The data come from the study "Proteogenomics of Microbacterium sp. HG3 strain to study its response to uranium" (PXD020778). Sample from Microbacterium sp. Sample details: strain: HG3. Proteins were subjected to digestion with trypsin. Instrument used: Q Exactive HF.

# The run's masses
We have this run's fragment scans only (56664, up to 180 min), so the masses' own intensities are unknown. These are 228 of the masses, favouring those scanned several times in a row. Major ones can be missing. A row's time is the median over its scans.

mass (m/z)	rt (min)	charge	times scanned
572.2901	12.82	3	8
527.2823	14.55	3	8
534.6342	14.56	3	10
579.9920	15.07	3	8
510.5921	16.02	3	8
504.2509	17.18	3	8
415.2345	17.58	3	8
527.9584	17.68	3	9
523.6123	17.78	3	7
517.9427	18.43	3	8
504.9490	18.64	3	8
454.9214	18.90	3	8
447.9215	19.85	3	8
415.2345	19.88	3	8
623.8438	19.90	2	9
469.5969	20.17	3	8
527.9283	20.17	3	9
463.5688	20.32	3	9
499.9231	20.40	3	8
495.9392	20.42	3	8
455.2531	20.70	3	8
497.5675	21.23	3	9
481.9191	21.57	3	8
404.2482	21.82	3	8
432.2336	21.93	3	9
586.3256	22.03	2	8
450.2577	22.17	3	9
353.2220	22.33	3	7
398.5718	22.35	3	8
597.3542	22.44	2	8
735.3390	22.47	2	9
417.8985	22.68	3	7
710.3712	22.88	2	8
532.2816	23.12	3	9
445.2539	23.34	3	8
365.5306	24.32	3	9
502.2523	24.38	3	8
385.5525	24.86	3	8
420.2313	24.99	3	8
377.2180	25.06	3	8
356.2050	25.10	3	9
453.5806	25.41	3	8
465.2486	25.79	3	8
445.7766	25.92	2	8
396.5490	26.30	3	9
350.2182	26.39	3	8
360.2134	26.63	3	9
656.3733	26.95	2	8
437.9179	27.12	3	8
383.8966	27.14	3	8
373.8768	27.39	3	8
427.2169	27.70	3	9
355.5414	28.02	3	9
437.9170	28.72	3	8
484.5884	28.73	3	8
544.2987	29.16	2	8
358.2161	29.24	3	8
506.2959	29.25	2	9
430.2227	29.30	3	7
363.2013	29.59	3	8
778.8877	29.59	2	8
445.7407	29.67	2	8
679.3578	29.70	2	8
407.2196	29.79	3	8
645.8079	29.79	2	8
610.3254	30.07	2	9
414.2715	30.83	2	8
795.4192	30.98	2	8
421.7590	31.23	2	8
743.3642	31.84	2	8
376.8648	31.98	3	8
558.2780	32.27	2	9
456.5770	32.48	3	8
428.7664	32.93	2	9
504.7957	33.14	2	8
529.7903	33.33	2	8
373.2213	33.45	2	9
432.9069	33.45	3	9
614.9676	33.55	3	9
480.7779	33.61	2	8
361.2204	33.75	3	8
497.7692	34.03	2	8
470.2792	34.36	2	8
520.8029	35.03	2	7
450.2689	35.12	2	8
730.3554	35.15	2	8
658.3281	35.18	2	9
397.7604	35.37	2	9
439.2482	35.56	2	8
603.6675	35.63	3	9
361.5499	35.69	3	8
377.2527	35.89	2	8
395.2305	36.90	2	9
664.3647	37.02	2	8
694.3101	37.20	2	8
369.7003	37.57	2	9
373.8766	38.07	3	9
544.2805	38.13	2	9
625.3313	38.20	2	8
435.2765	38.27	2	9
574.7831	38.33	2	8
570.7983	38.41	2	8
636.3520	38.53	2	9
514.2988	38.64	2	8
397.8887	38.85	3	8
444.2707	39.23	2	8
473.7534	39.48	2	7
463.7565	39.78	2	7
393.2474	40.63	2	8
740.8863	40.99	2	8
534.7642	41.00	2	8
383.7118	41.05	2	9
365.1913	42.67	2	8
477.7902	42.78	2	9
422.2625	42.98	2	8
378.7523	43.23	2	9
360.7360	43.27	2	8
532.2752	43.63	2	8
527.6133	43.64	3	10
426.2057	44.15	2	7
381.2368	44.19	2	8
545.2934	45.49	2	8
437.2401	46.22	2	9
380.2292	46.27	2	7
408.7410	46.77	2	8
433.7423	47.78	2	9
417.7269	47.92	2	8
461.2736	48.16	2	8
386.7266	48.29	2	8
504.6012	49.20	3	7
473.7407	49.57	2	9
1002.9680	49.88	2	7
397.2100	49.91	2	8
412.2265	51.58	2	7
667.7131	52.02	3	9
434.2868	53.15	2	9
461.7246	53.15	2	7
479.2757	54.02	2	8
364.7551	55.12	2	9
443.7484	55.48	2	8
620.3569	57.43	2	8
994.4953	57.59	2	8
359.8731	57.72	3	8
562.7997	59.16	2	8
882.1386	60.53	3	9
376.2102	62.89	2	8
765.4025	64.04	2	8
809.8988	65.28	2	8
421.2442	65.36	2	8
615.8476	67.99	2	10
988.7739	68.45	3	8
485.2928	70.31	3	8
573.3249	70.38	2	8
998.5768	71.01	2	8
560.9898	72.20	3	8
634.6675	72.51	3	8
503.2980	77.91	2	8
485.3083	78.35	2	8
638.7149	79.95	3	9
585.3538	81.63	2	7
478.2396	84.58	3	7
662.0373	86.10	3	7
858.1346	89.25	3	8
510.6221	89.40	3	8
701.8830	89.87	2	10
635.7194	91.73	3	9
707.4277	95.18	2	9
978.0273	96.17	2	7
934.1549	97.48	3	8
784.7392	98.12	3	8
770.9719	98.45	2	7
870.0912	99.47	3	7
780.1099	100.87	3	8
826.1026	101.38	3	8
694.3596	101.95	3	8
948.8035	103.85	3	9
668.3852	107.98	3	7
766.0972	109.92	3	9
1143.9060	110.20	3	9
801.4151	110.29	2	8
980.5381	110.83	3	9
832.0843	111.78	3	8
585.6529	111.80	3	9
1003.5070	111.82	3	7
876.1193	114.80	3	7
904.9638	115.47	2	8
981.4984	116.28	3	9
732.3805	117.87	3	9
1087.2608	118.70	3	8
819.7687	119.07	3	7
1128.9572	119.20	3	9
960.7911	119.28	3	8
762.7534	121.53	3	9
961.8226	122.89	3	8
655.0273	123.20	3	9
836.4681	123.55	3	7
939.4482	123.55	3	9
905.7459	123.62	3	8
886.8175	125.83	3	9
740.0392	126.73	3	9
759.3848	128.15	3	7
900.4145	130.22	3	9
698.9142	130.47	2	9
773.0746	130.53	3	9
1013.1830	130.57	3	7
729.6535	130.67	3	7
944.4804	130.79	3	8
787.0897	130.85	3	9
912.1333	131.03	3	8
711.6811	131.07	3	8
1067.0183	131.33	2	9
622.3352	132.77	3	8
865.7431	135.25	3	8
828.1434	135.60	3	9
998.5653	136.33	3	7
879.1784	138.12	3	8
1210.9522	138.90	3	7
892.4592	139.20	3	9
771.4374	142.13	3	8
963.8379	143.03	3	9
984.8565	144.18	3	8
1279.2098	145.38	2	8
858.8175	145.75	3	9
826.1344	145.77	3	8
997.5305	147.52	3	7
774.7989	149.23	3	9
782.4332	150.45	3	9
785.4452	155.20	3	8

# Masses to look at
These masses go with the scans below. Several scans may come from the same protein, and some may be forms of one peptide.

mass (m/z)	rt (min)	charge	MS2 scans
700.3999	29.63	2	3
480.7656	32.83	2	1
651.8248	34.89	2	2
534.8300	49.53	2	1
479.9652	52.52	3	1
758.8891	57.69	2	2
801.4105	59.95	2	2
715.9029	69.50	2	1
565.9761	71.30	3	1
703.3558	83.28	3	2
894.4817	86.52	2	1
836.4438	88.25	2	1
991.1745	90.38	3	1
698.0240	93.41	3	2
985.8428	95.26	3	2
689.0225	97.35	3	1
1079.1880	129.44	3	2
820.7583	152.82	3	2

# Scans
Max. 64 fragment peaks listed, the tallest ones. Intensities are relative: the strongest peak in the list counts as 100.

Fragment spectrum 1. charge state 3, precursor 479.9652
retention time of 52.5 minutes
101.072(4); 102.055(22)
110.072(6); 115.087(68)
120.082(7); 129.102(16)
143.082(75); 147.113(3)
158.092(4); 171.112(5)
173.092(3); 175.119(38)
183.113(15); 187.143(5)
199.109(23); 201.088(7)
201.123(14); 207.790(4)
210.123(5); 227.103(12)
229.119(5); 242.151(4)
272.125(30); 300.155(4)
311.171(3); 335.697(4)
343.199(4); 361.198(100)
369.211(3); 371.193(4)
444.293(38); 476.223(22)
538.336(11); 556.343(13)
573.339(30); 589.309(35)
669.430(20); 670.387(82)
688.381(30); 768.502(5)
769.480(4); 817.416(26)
Ions assigned: y1 +R at 175.119, y4 +GIV at 444.293, y5 +E at 573.339, y6 +P at 670.387, y6^2 at 335.697, b5 at 556.343, b6 +L at 669.430, b7 +V at 768.502, y1-NH3 at 158.092, b5-H2O at 538.336, int EGI at 300.155, imm. Q at 101.072, imm. E at 102.055
Call: KVIQSLVPEGIVR 99%
Apparently also in the isolation window: AAEVLDWR [z=2] - b2 at 143.082, b3 at 272.125, y2 at 361.198, b4 at 371.193, y3 at 476.223, y4 at 589.309, y5 at 688.381, y6 at 817.416

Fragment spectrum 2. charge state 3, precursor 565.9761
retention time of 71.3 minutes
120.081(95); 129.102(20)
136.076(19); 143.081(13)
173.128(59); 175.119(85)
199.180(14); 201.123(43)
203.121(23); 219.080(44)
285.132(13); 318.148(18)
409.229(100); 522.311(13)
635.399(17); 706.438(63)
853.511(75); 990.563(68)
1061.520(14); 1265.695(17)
Ions assigned: y1 +R at 175.119, y3 +PH at 409.229, y4 +L at 522.311, y5 +L at 635.399, y6 +A at 706.438, y7 +F at 853.511, y8 +H at 990.563, y10 +FQ at 1265.695, b2 +IS at 201.123, b9 at 1061.520, a2 at 173.128, int SM at 219.080, int HF at 285.132, int SMV at 318.148, imm. F at 120.081
Call: ISMVFQHFALLPHR 99%

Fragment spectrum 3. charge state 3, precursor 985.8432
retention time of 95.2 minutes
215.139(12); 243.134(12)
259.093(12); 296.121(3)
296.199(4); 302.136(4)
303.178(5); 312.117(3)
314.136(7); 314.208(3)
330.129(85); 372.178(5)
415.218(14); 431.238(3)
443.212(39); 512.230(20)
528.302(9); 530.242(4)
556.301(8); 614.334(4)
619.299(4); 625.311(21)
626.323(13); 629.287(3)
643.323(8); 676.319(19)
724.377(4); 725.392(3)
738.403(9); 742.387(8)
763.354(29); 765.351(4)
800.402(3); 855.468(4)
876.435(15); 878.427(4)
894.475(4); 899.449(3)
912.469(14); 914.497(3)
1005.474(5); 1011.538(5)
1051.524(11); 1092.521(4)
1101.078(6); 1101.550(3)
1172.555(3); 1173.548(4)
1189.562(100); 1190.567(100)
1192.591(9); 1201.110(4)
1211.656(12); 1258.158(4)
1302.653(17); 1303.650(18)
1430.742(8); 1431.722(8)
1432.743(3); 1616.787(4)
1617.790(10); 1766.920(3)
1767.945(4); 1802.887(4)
Ions assigned: y2 +QR at 303.178, y3 +Q at 431.238, y5 +GM at 619.299, y6 +G at 676.319, y7 +S at 763.354, y8 +L at 876.435, y9 +E at 1005.474, y10 +S at 1092.521, y11 +P at 1189.562, y12 +L at 1302.653, y13 +K at 1430.742, y15 +GE at 1616.787, b3 +AEE at 330.129, b4 +I at 443.212, b5 +L at 556.301, b6 +S at 643.323, b8 +LV at 855.468, b12 at 1211.656, b17 at 1766.920, y11-NH3 at 1172.555, y15-NH3^2 at 800.402, b3-H2O at 312.117, b6-H2O at 625.311, b7-H2O at 738.403, a3 at 302.136, a4 at 415.218, a5 at 528.302, int EI-CO at 215.139, int EI at 243.134, int EE at 259.093, int PSE-H2O at 296.121, int ILS-H2O at 296.199, int PSE at 314.136, int ILS at 314.208, int EEI at 372.178, y11-NH3 13C at 1173.548, y11 13C at 1190.567, y12 13C at 1303.650
Call: AEEILSLVGLEGQGEKLPSELSGGMQQR 99%

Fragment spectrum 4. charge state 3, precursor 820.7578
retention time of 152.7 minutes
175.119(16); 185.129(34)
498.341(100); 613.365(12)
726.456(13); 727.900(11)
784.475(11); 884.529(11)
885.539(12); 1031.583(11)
Ions assigned: y1 +R at 175.119, y4 +PLI at 498.341, y5 +D at 613.365, y6 +L at 726.456, y8 +SA at 884.529, y9 +F at 1031.583, b2 +AL at 185.129, y8 13C at 885.539
Call: ALAADSDILLMDEAFSALDPLIR 90%

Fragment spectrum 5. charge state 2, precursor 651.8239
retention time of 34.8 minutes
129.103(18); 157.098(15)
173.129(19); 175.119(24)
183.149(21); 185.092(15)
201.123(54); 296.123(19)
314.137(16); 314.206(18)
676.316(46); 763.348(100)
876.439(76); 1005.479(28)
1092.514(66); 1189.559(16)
Against scan 3, the neutral mass is about 1652.87 Da lighter. Shared peaks include that scan's y6, y7, y8, y9, y10 and y11.
Ions assigned: y1 +R at 175.119, y6 at 676.316, y7 +S at 763.348, y8 +L at 876.439, y9 +E at 1005.479, y10 +S at 1092.514, y11 +P at 1189.559, a2 at 183.149, int PS-CO at 157.098, int LS-CO at 173.129, int PS at 185.092, int LS at 201.123
Call: LPSELSGGMQQR 90%

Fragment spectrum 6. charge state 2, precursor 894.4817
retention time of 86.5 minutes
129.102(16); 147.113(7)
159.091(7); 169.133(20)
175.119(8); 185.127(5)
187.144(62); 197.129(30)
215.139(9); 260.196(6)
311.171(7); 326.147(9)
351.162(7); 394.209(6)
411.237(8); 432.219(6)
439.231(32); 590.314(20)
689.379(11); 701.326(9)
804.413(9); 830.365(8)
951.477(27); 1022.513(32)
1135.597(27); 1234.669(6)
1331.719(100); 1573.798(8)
Ions assigned: y1 +K at 147.113, y2 +I at 260.196, y6 at 590.314, y7 +V at 689.379, y8 +D at 804.413, y9 +F at 951.477, y10 +A at 1022.513, y11 +L at 1135.597, y12 +V at 1234.669, y13 +P at 1331.719, b2 +TL at 215.139, y1-H2O at 129.102, b2-H2O at 197.129, b4-H2O at 311.171, b6-H2O at 439.231, a2 at 187.144, int LA at 185.127
Call: TLGGGAPVLAFDVGGTDIK 99%

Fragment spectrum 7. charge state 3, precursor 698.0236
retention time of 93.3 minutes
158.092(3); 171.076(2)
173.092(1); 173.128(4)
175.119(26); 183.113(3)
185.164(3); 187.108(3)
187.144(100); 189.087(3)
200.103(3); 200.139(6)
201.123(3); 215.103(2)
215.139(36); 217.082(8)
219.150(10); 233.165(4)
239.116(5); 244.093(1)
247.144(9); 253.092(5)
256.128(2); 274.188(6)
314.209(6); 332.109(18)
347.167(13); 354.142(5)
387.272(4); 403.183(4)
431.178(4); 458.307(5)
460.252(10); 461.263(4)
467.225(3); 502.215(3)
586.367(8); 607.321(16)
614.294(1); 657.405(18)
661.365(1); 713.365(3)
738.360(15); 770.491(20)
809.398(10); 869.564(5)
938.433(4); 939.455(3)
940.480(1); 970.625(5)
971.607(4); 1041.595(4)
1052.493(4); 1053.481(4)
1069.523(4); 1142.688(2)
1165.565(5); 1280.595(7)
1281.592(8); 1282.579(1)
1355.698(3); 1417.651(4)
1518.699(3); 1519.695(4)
Ions assigned: y1 +R at 175.119, y3 +GD at 347.167, y4 +L at 460.252, y5 +F at 607.321, y6 +M at 738.360, y7 +A at 809.398, y8 +E at 938.433, y9 +N at 1052.493, y10 +L at 1165.565, y11 +D at 1280.595, y12 +H at 1417.651, y13 +T at 1518.699, y16^2 +VFI at 939.455, b2 +TI at 215.139, b3 +V at 314.209, y1-NH3 at 158.092, b6-H2O at 657.405, a2 at 187.144, int VF-CO at 219.150, int TH at 239.116, int NE at 244.093, int VF at 247.144, int HD at 253.092, int THD at 354.142, int ITHD at 467.225, y11 13C at 1281.592, y13 13C at 1519.695
Call: TIVFITHDLNEAMFLGDR 99%

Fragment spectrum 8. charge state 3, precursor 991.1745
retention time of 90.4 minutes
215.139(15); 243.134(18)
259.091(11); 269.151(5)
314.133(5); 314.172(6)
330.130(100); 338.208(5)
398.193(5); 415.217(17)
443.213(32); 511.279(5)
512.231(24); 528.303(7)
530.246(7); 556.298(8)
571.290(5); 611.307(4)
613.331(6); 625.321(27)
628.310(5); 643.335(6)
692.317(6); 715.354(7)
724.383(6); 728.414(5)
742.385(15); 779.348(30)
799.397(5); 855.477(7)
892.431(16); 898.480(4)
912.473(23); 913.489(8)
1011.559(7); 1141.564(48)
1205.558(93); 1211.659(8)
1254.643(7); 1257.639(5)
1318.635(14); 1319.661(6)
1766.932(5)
Compared with scan 3, this peptide measures about 15.99 Da heavier. The peaks in common include scan 3's b3, b4, b5, b6, b8, b12 and b17. Moved by the same mass: that scan's y6 to 692.317, y7 to 779.348, y8 to 892.431, y11 to 1205.558, y12 to 1318.635.
Ions assigned: y6 at 692.317, y7 +S at 779.348, y8 +L at 892.431, y11 +PSE at 1205.558, y12 +L at 1318.635, b3 +AEE at 330.130, b4 +I at 443.213, b5 +L at 556.298, b6 +S at 643.335, b8 +LV at 855.477, b12 at 1211.659, b17 at 1766.932, y11-CH4SO at 1141.564, y12-CH4SO at 1254.643, y13-NH3^2 at 715.354, b6-H2O at 625.321, a4 at 415.217, a5 at 528.303, int EI-CO at 215.139, int EI at 243.134, int EE at 259.091, int PSE at 314.133
Call: AEEILSLVGLEGQGEKLPSELSGGM(ox)QQR 90%

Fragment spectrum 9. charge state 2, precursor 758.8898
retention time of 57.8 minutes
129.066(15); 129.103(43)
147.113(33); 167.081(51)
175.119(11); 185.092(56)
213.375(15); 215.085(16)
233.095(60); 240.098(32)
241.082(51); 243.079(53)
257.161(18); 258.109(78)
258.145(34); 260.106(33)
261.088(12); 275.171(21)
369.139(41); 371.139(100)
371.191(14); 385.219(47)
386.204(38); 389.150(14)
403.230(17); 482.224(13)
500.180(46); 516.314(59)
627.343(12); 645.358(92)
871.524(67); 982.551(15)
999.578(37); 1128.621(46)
Ions assigned: y1 +K at 147.113, y2 +Q at 275.171, y3 +Q at 403.230, y4 +L at 516.314, y5 +E at 645.358, y7 +LL at 871.524, y8 +Q at 999.578, y9 +E at 1128.621, b2 +EM at 261.088, b3 +Q at 389.150, y1-H2O at 129.103, y2-H2O at 257.161, y2-NH3 at 258.145, y3-H2O at 385.219, y3-NH3 at 386.204, y5-H2O at 627.343, y8-NH3 at 982.551, b2-H2O at 243.079, b3-H2O at 371.139, b4-H2O at 500.180, a2 at 233.095, int QE-H2O at 240.098, int QE at 258.109, int MQ at 260.106, int EQL at 371.191
Call: EMQEQLLELQQK 99%

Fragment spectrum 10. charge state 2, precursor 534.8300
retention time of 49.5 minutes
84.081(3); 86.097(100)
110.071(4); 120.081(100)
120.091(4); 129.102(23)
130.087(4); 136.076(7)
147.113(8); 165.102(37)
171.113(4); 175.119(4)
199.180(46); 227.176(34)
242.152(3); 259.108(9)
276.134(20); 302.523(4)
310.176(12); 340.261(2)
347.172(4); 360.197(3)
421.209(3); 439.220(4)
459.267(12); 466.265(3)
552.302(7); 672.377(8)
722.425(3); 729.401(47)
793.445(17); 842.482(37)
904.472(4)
Ions assigned: y1 +R at 175.119, y3 +AN at 360.197, y4 +V at 459.267, y7 +GGV at 672.377, y8 +G at 729.401, y9 +L at 842.482, b2 +LL at 227.176, b3 +L at 340.261, a2 at 199.180, int LG at 171.113, imm. L/I at 86.097
Call: LLLGGGVVANR 99%
Apparently also in the isolation window: FQAAVLEYK [z=2] - y1 at 147.113, b2 at 276.134, y2 at 310.176, b3 at 347.172, y3 at 439.220, y4 at 552.302, y7 at 793.445

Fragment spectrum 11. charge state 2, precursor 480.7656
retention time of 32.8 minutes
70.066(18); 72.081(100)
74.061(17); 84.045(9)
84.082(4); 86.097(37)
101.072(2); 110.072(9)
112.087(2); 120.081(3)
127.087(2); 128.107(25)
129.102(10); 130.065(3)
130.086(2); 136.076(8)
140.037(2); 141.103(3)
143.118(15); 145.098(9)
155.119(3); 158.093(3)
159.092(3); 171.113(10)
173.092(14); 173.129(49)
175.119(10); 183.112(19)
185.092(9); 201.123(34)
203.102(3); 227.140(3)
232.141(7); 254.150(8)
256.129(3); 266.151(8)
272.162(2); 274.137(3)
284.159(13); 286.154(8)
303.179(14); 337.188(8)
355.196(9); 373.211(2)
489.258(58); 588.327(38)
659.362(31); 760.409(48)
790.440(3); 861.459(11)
Ions assigned: y1 +R at 175.119, y2 +G at 232.141, y3 +A at 303.179, y4 +W at 489.258, y5 +V at 588.327, y6 +A at 659.362, y7 +T at 760.409, y8 +T at 861.459, b2 +VT at 201.123, b4 +TA at 373.211, y1-NH3 at 158.093, y3-NH3 at 286.154, b2-H2O at 183.112, b3-H2O at 284.159, b4-H2O at 355.196, a2 at 173.129, int AV-CO at 143.118, int TA-CO at 145.098, int AV at 171.113, int TA at 173.092, int TT-H2O at 185.092, int TT at 203.102, int TAV-H2O at 254.150, int TAV at 272.162, imm. V at 72.081, imm. T at 74.061, imm. R-NH3 at 112.087, imm. W at 159.092
Call: VTTAVWAGR 99%

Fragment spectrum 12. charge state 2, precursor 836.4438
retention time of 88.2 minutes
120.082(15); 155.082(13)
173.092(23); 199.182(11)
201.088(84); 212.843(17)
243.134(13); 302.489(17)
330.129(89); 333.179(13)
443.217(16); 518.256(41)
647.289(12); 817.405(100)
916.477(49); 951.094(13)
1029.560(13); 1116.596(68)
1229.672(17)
Ions assigned: y3 +GEK at 333.179, y5 +GQ at 518.256, y6 +E at 647.289, y8 +GL at 817.405, y9 +V at 916.477, y10 +L at 1029.560, y11 +S at 1116.596, y12 +L at 1229.672, b2 +AE at 201.088, b3 +E at 330.129, b4 +I at 443.217, a2 at 173.092, int EI at 243.134
Call: AEEILSLVGLEGQGEK 99%

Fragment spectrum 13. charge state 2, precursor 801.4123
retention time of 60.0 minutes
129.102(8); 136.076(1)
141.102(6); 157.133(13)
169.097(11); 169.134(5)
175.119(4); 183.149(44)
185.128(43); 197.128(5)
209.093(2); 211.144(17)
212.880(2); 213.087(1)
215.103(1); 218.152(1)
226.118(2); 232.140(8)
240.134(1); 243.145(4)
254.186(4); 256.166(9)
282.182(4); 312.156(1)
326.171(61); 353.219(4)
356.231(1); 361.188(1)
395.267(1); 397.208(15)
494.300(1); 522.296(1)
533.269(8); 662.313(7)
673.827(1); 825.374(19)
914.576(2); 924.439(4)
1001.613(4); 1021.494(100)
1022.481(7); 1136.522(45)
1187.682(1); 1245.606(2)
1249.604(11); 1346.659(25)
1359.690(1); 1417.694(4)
Ions assigned: y1 +R at 175.119, y2 +G at 232.140, y5 +TAE at 533.269, y6 +E at 662.313, y7 +Y at 825.374, y8 +V at 924.439, y9 +P at 1021.494, y10 +D at 1136.522, y11 +I at 1249.604, y12 +P at 1346.659, y12^2 at 673.827, y13 +A at 1417.694, b2 +IA at 185.128, b3 +A at 256.166, b4 +P at 353.219, a2 at 157.133, int AP-CO at 141.102, int AP at 169.097, int PV-CO at 169.134, int PI-CO at 183.149, int PV at 197.128, int PI at 211.144, int DP at 213.087, int AAP at 240.134, int API at 282.182, int DPV at 312.156, int PID at 326.171, int APID at 397.208, int PIDPV at 522.296, imm. Y at 136.076
Call: IAAPIDPVYETAEGR 99%

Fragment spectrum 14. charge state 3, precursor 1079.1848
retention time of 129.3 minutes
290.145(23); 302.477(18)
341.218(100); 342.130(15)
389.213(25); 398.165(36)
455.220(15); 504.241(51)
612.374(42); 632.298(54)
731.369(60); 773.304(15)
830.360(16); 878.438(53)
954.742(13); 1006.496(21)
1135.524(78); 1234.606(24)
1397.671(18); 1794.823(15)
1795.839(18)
Ions assigned: y2 +DR at 290.145, y3 +V at 389.213, y4 +D at 504.241, y5 +Q at 632.298, y6 +V at 731.369, y7 +F at 878.438, y8 +Q at 1006.496, y9 +E at 1135.524, y10 +V at 1234.606, y11 +Y at 1397.671, y15 at 1794.823, b3 +IVQ at 341.218, b6 +IGT at 612.374, int PED at 342.130, int DPAN at 398.165, y15 13C at 1795.839
Call: IVQIGTPEDILM(ox)DPANDYVEQFVQDVDR 90%

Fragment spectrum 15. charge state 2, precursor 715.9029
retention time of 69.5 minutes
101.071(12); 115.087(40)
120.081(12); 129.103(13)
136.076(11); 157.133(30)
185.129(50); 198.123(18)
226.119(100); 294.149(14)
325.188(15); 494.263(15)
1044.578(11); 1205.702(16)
Ions assigned: y2 +M(ox)K at 294.149, y4 +SI at 494.263, b2 +PQ at 226.119, b3 +V at 325.188, y1-H2O at 129.103, a2 at 198.123, imm. Q at 101.071
Call: PQVADITLVSIM(ox)K 90%

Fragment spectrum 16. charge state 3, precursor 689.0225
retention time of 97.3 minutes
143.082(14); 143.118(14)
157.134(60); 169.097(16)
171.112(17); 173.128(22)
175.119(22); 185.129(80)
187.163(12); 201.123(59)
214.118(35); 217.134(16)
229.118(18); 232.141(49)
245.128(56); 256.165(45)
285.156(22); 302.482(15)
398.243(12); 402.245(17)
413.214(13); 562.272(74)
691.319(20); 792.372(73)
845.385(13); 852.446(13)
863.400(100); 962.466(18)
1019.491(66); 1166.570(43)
Ions assigned: y1 +R at 175.119, y2 +G at 232.141, y4 +GI at 402.245, y5 +C(cam) at 562.272, y6 +E at 691.319, y7 +T at 792.372, y8 +A at 863.400, y9 +V at 962.466, y10 +G at 1019.491, y11 +F at 1166.570, b2 +IA at 185.129, b3 +A at 256.165, b5 +AA at 398.243, y8-H2O at 845.385, a2 at 157.134, int AA at 143.082, int VA-CO at 143.118, int AP at 169.097, int VA at 171.112, int AAA at 214.118, int PF-CO at 217.134, int PF at 245.128, int AAAA at 285.156
Call: IAAAAPFVSAFGVATEC(cam)GIGR 99%

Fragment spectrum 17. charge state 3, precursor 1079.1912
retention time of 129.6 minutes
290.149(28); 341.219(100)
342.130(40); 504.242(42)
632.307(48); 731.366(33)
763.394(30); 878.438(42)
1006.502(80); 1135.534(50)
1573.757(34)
Same precursor as scan 14 and at about the same time. Shared peaks include scan 14's b3, y2, y4, y5, y6, y7, y8 and y9.
Ions assigned: y2 +DR at 290.149, y4 +DV at 504.242, y5 +Q at 632.307, y6 +V at 731.366, y7 +F at 878.438, y8 +Q at 1006.502, y9 +E at 1135.534, b3 +IVQ at 341.219, int PED at 342.130
Call: IVQIGTPEDILM(ox)DPANDYVEQFVQDVDR 90%

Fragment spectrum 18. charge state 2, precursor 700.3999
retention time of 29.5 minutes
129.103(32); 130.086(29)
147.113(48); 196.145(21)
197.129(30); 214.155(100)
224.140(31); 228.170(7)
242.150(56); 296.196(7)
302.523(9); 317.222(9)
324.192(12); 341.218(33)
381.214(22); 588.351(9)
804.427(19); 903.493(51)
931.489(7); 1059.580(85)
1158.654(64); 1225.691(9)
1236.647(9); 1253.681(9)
Ions assigned: y1 +K at 147.113, y3 +AV at 317.222, y5 +RD at 588.351, y7 +TD at 804.427, y8 +V at 903.493, y10 +GV at 1059.580, y11 +V at 1158.654, b2 +QL at 242.150, b3 +V at 341.218, b12 at 1253.681, y1-H2O at 129.103, y1-NH3 at 130.086, y2-H2O at 228.170, b2-H2O at 224.140, b3-NH3 at 324.192, b4-NH3 at 381.214, b12-NH3 at 1236.647, a2 at 214.155, a12 at 1225.691
Call: QLVGVVTDRDAVK 99%

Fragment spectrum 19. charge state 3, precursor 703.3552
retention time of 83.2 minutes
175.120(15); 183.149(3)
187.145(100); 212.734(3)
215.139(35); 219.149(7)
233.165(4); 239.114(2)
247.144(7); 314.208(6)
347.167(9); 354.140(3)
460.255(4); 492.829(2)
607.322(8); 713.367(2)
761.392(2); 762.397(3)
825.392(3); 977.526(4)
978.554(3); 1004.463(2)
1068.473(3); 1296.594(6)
Against scan 7, the neutral mass is about 15.99 Da heavier. Shared peaks include that scan's b2, b3, y1, y3, y4 and y5. Shifted by that mass: scan 7's y7 to 825.392, y9 to 1068.473, y11 to 1296.594.
Ions assigned: y1 +R at 175.120, y3 +GD at 347.167, y4 +L at 460.255, y5 +F at 607.322, y7 +AM(ox) at 825.392, y9 +NE at 1068.473, y11 +DL at 1296.594, b2 +TI at 215.139, b3 +V at 314.208, y7-CH4SO at 761.392, a2 at 187.145, int VF-CO at 219.149, int TH at 239.114, int VF at 247.144, int THD at 354.140
Call: TIVFITHDLNEAM(ox)FLGDR 99%

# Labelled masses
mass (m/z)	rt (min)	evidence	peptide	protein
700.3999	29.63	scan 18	QLVGVVTDRDAVK	Betaine/proline/choline family ABC transporter ATP-binding protein (A0ACD4B6F9)
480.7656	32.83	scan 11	VTTAVWAGR	-
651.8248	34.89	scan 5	LPSELSGGMQQR	Betaine/proline/choline family ABC transporter ATP-binding protein (A0ACD4B6F9)
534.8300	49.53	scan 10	LLLGGGVVANR	-
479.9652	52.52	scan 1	KVIQSLVPEGIVR	-
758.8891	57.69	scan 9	EMQEQLLELQQK	Betaine/proline/choline family ABC transporter ATP-binding protein (A0ACD4B6F9)
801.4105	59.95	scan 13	IAAPIDPVYETAEGR	-
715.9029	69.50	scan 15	PQVADITLVSIM(ox)K	-
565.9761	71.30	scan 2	ISMVFQHFALLPHR	Betaine/proline/choline family ABC transporter ATP-binding protein (A0ACD4B6F9)
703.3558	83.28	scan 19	TIVFITHDLNEAM(ox)FLGDR	Betaine/proline/choline family ABC transporter ATP-binding protein (A0ACD4B6F9)
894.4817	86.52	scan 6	TLGGGAPVLAFDVGGTDIK	-
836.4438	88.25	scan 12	AEEILSLVGLEGQGEK	Betaine/proline/choline family ABC transporter ATP-binding protein (A0ACD4B6F9)
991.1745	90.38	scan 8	AEEILSLVGLEGQGEKLPSELSGGM(ox)QQR	Betaine/proline/choline family ABC transporter ATP-binding protein (A0ACD4B6F9)
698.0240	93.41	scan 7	TIVFITHDLNEAMFLGDR	Betaine/proline/choline family ABC transporter ATP-binding protein (A0ACD4B6F9)
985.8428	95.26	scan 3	AEEILSLVGLEGQGEKLPSELSGGMQQR	Betaine/proline/choline family ABC transporter ATP-binding protein (A0ACD4B6F9)
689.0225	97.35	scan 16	IAAAAPFVSAFGVATEC(cam)GIGR	-
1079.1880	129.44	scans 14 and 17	IVQIGTPEDILM(ox)DPANDYVEQFVQDVDR	Betaine/proline/choline family ABC transporter ATP-binding protein (A0ACD4B6F9)
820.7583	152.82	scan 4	ALAADSDILLMDEAFSALDPLIR	Betaine/proline/choline family ABC transporter ATP-binding protein (A0ACD4B6F9)

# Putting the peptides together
- Scans 2, 3, 4, 5, 7, 8, 9, 12, 14, 17, 18 and 19: 9 peptides of Betaine/proline/choline family ABC transporter ATP-binding protein (NMQ05_00690, A0ACD4B6F9, Microbacterium maritypicum). These scans cover residues 107-120, 144-171, 177-199, 201-212, 216-233, 242-269 and 315-327 of its 433 residues.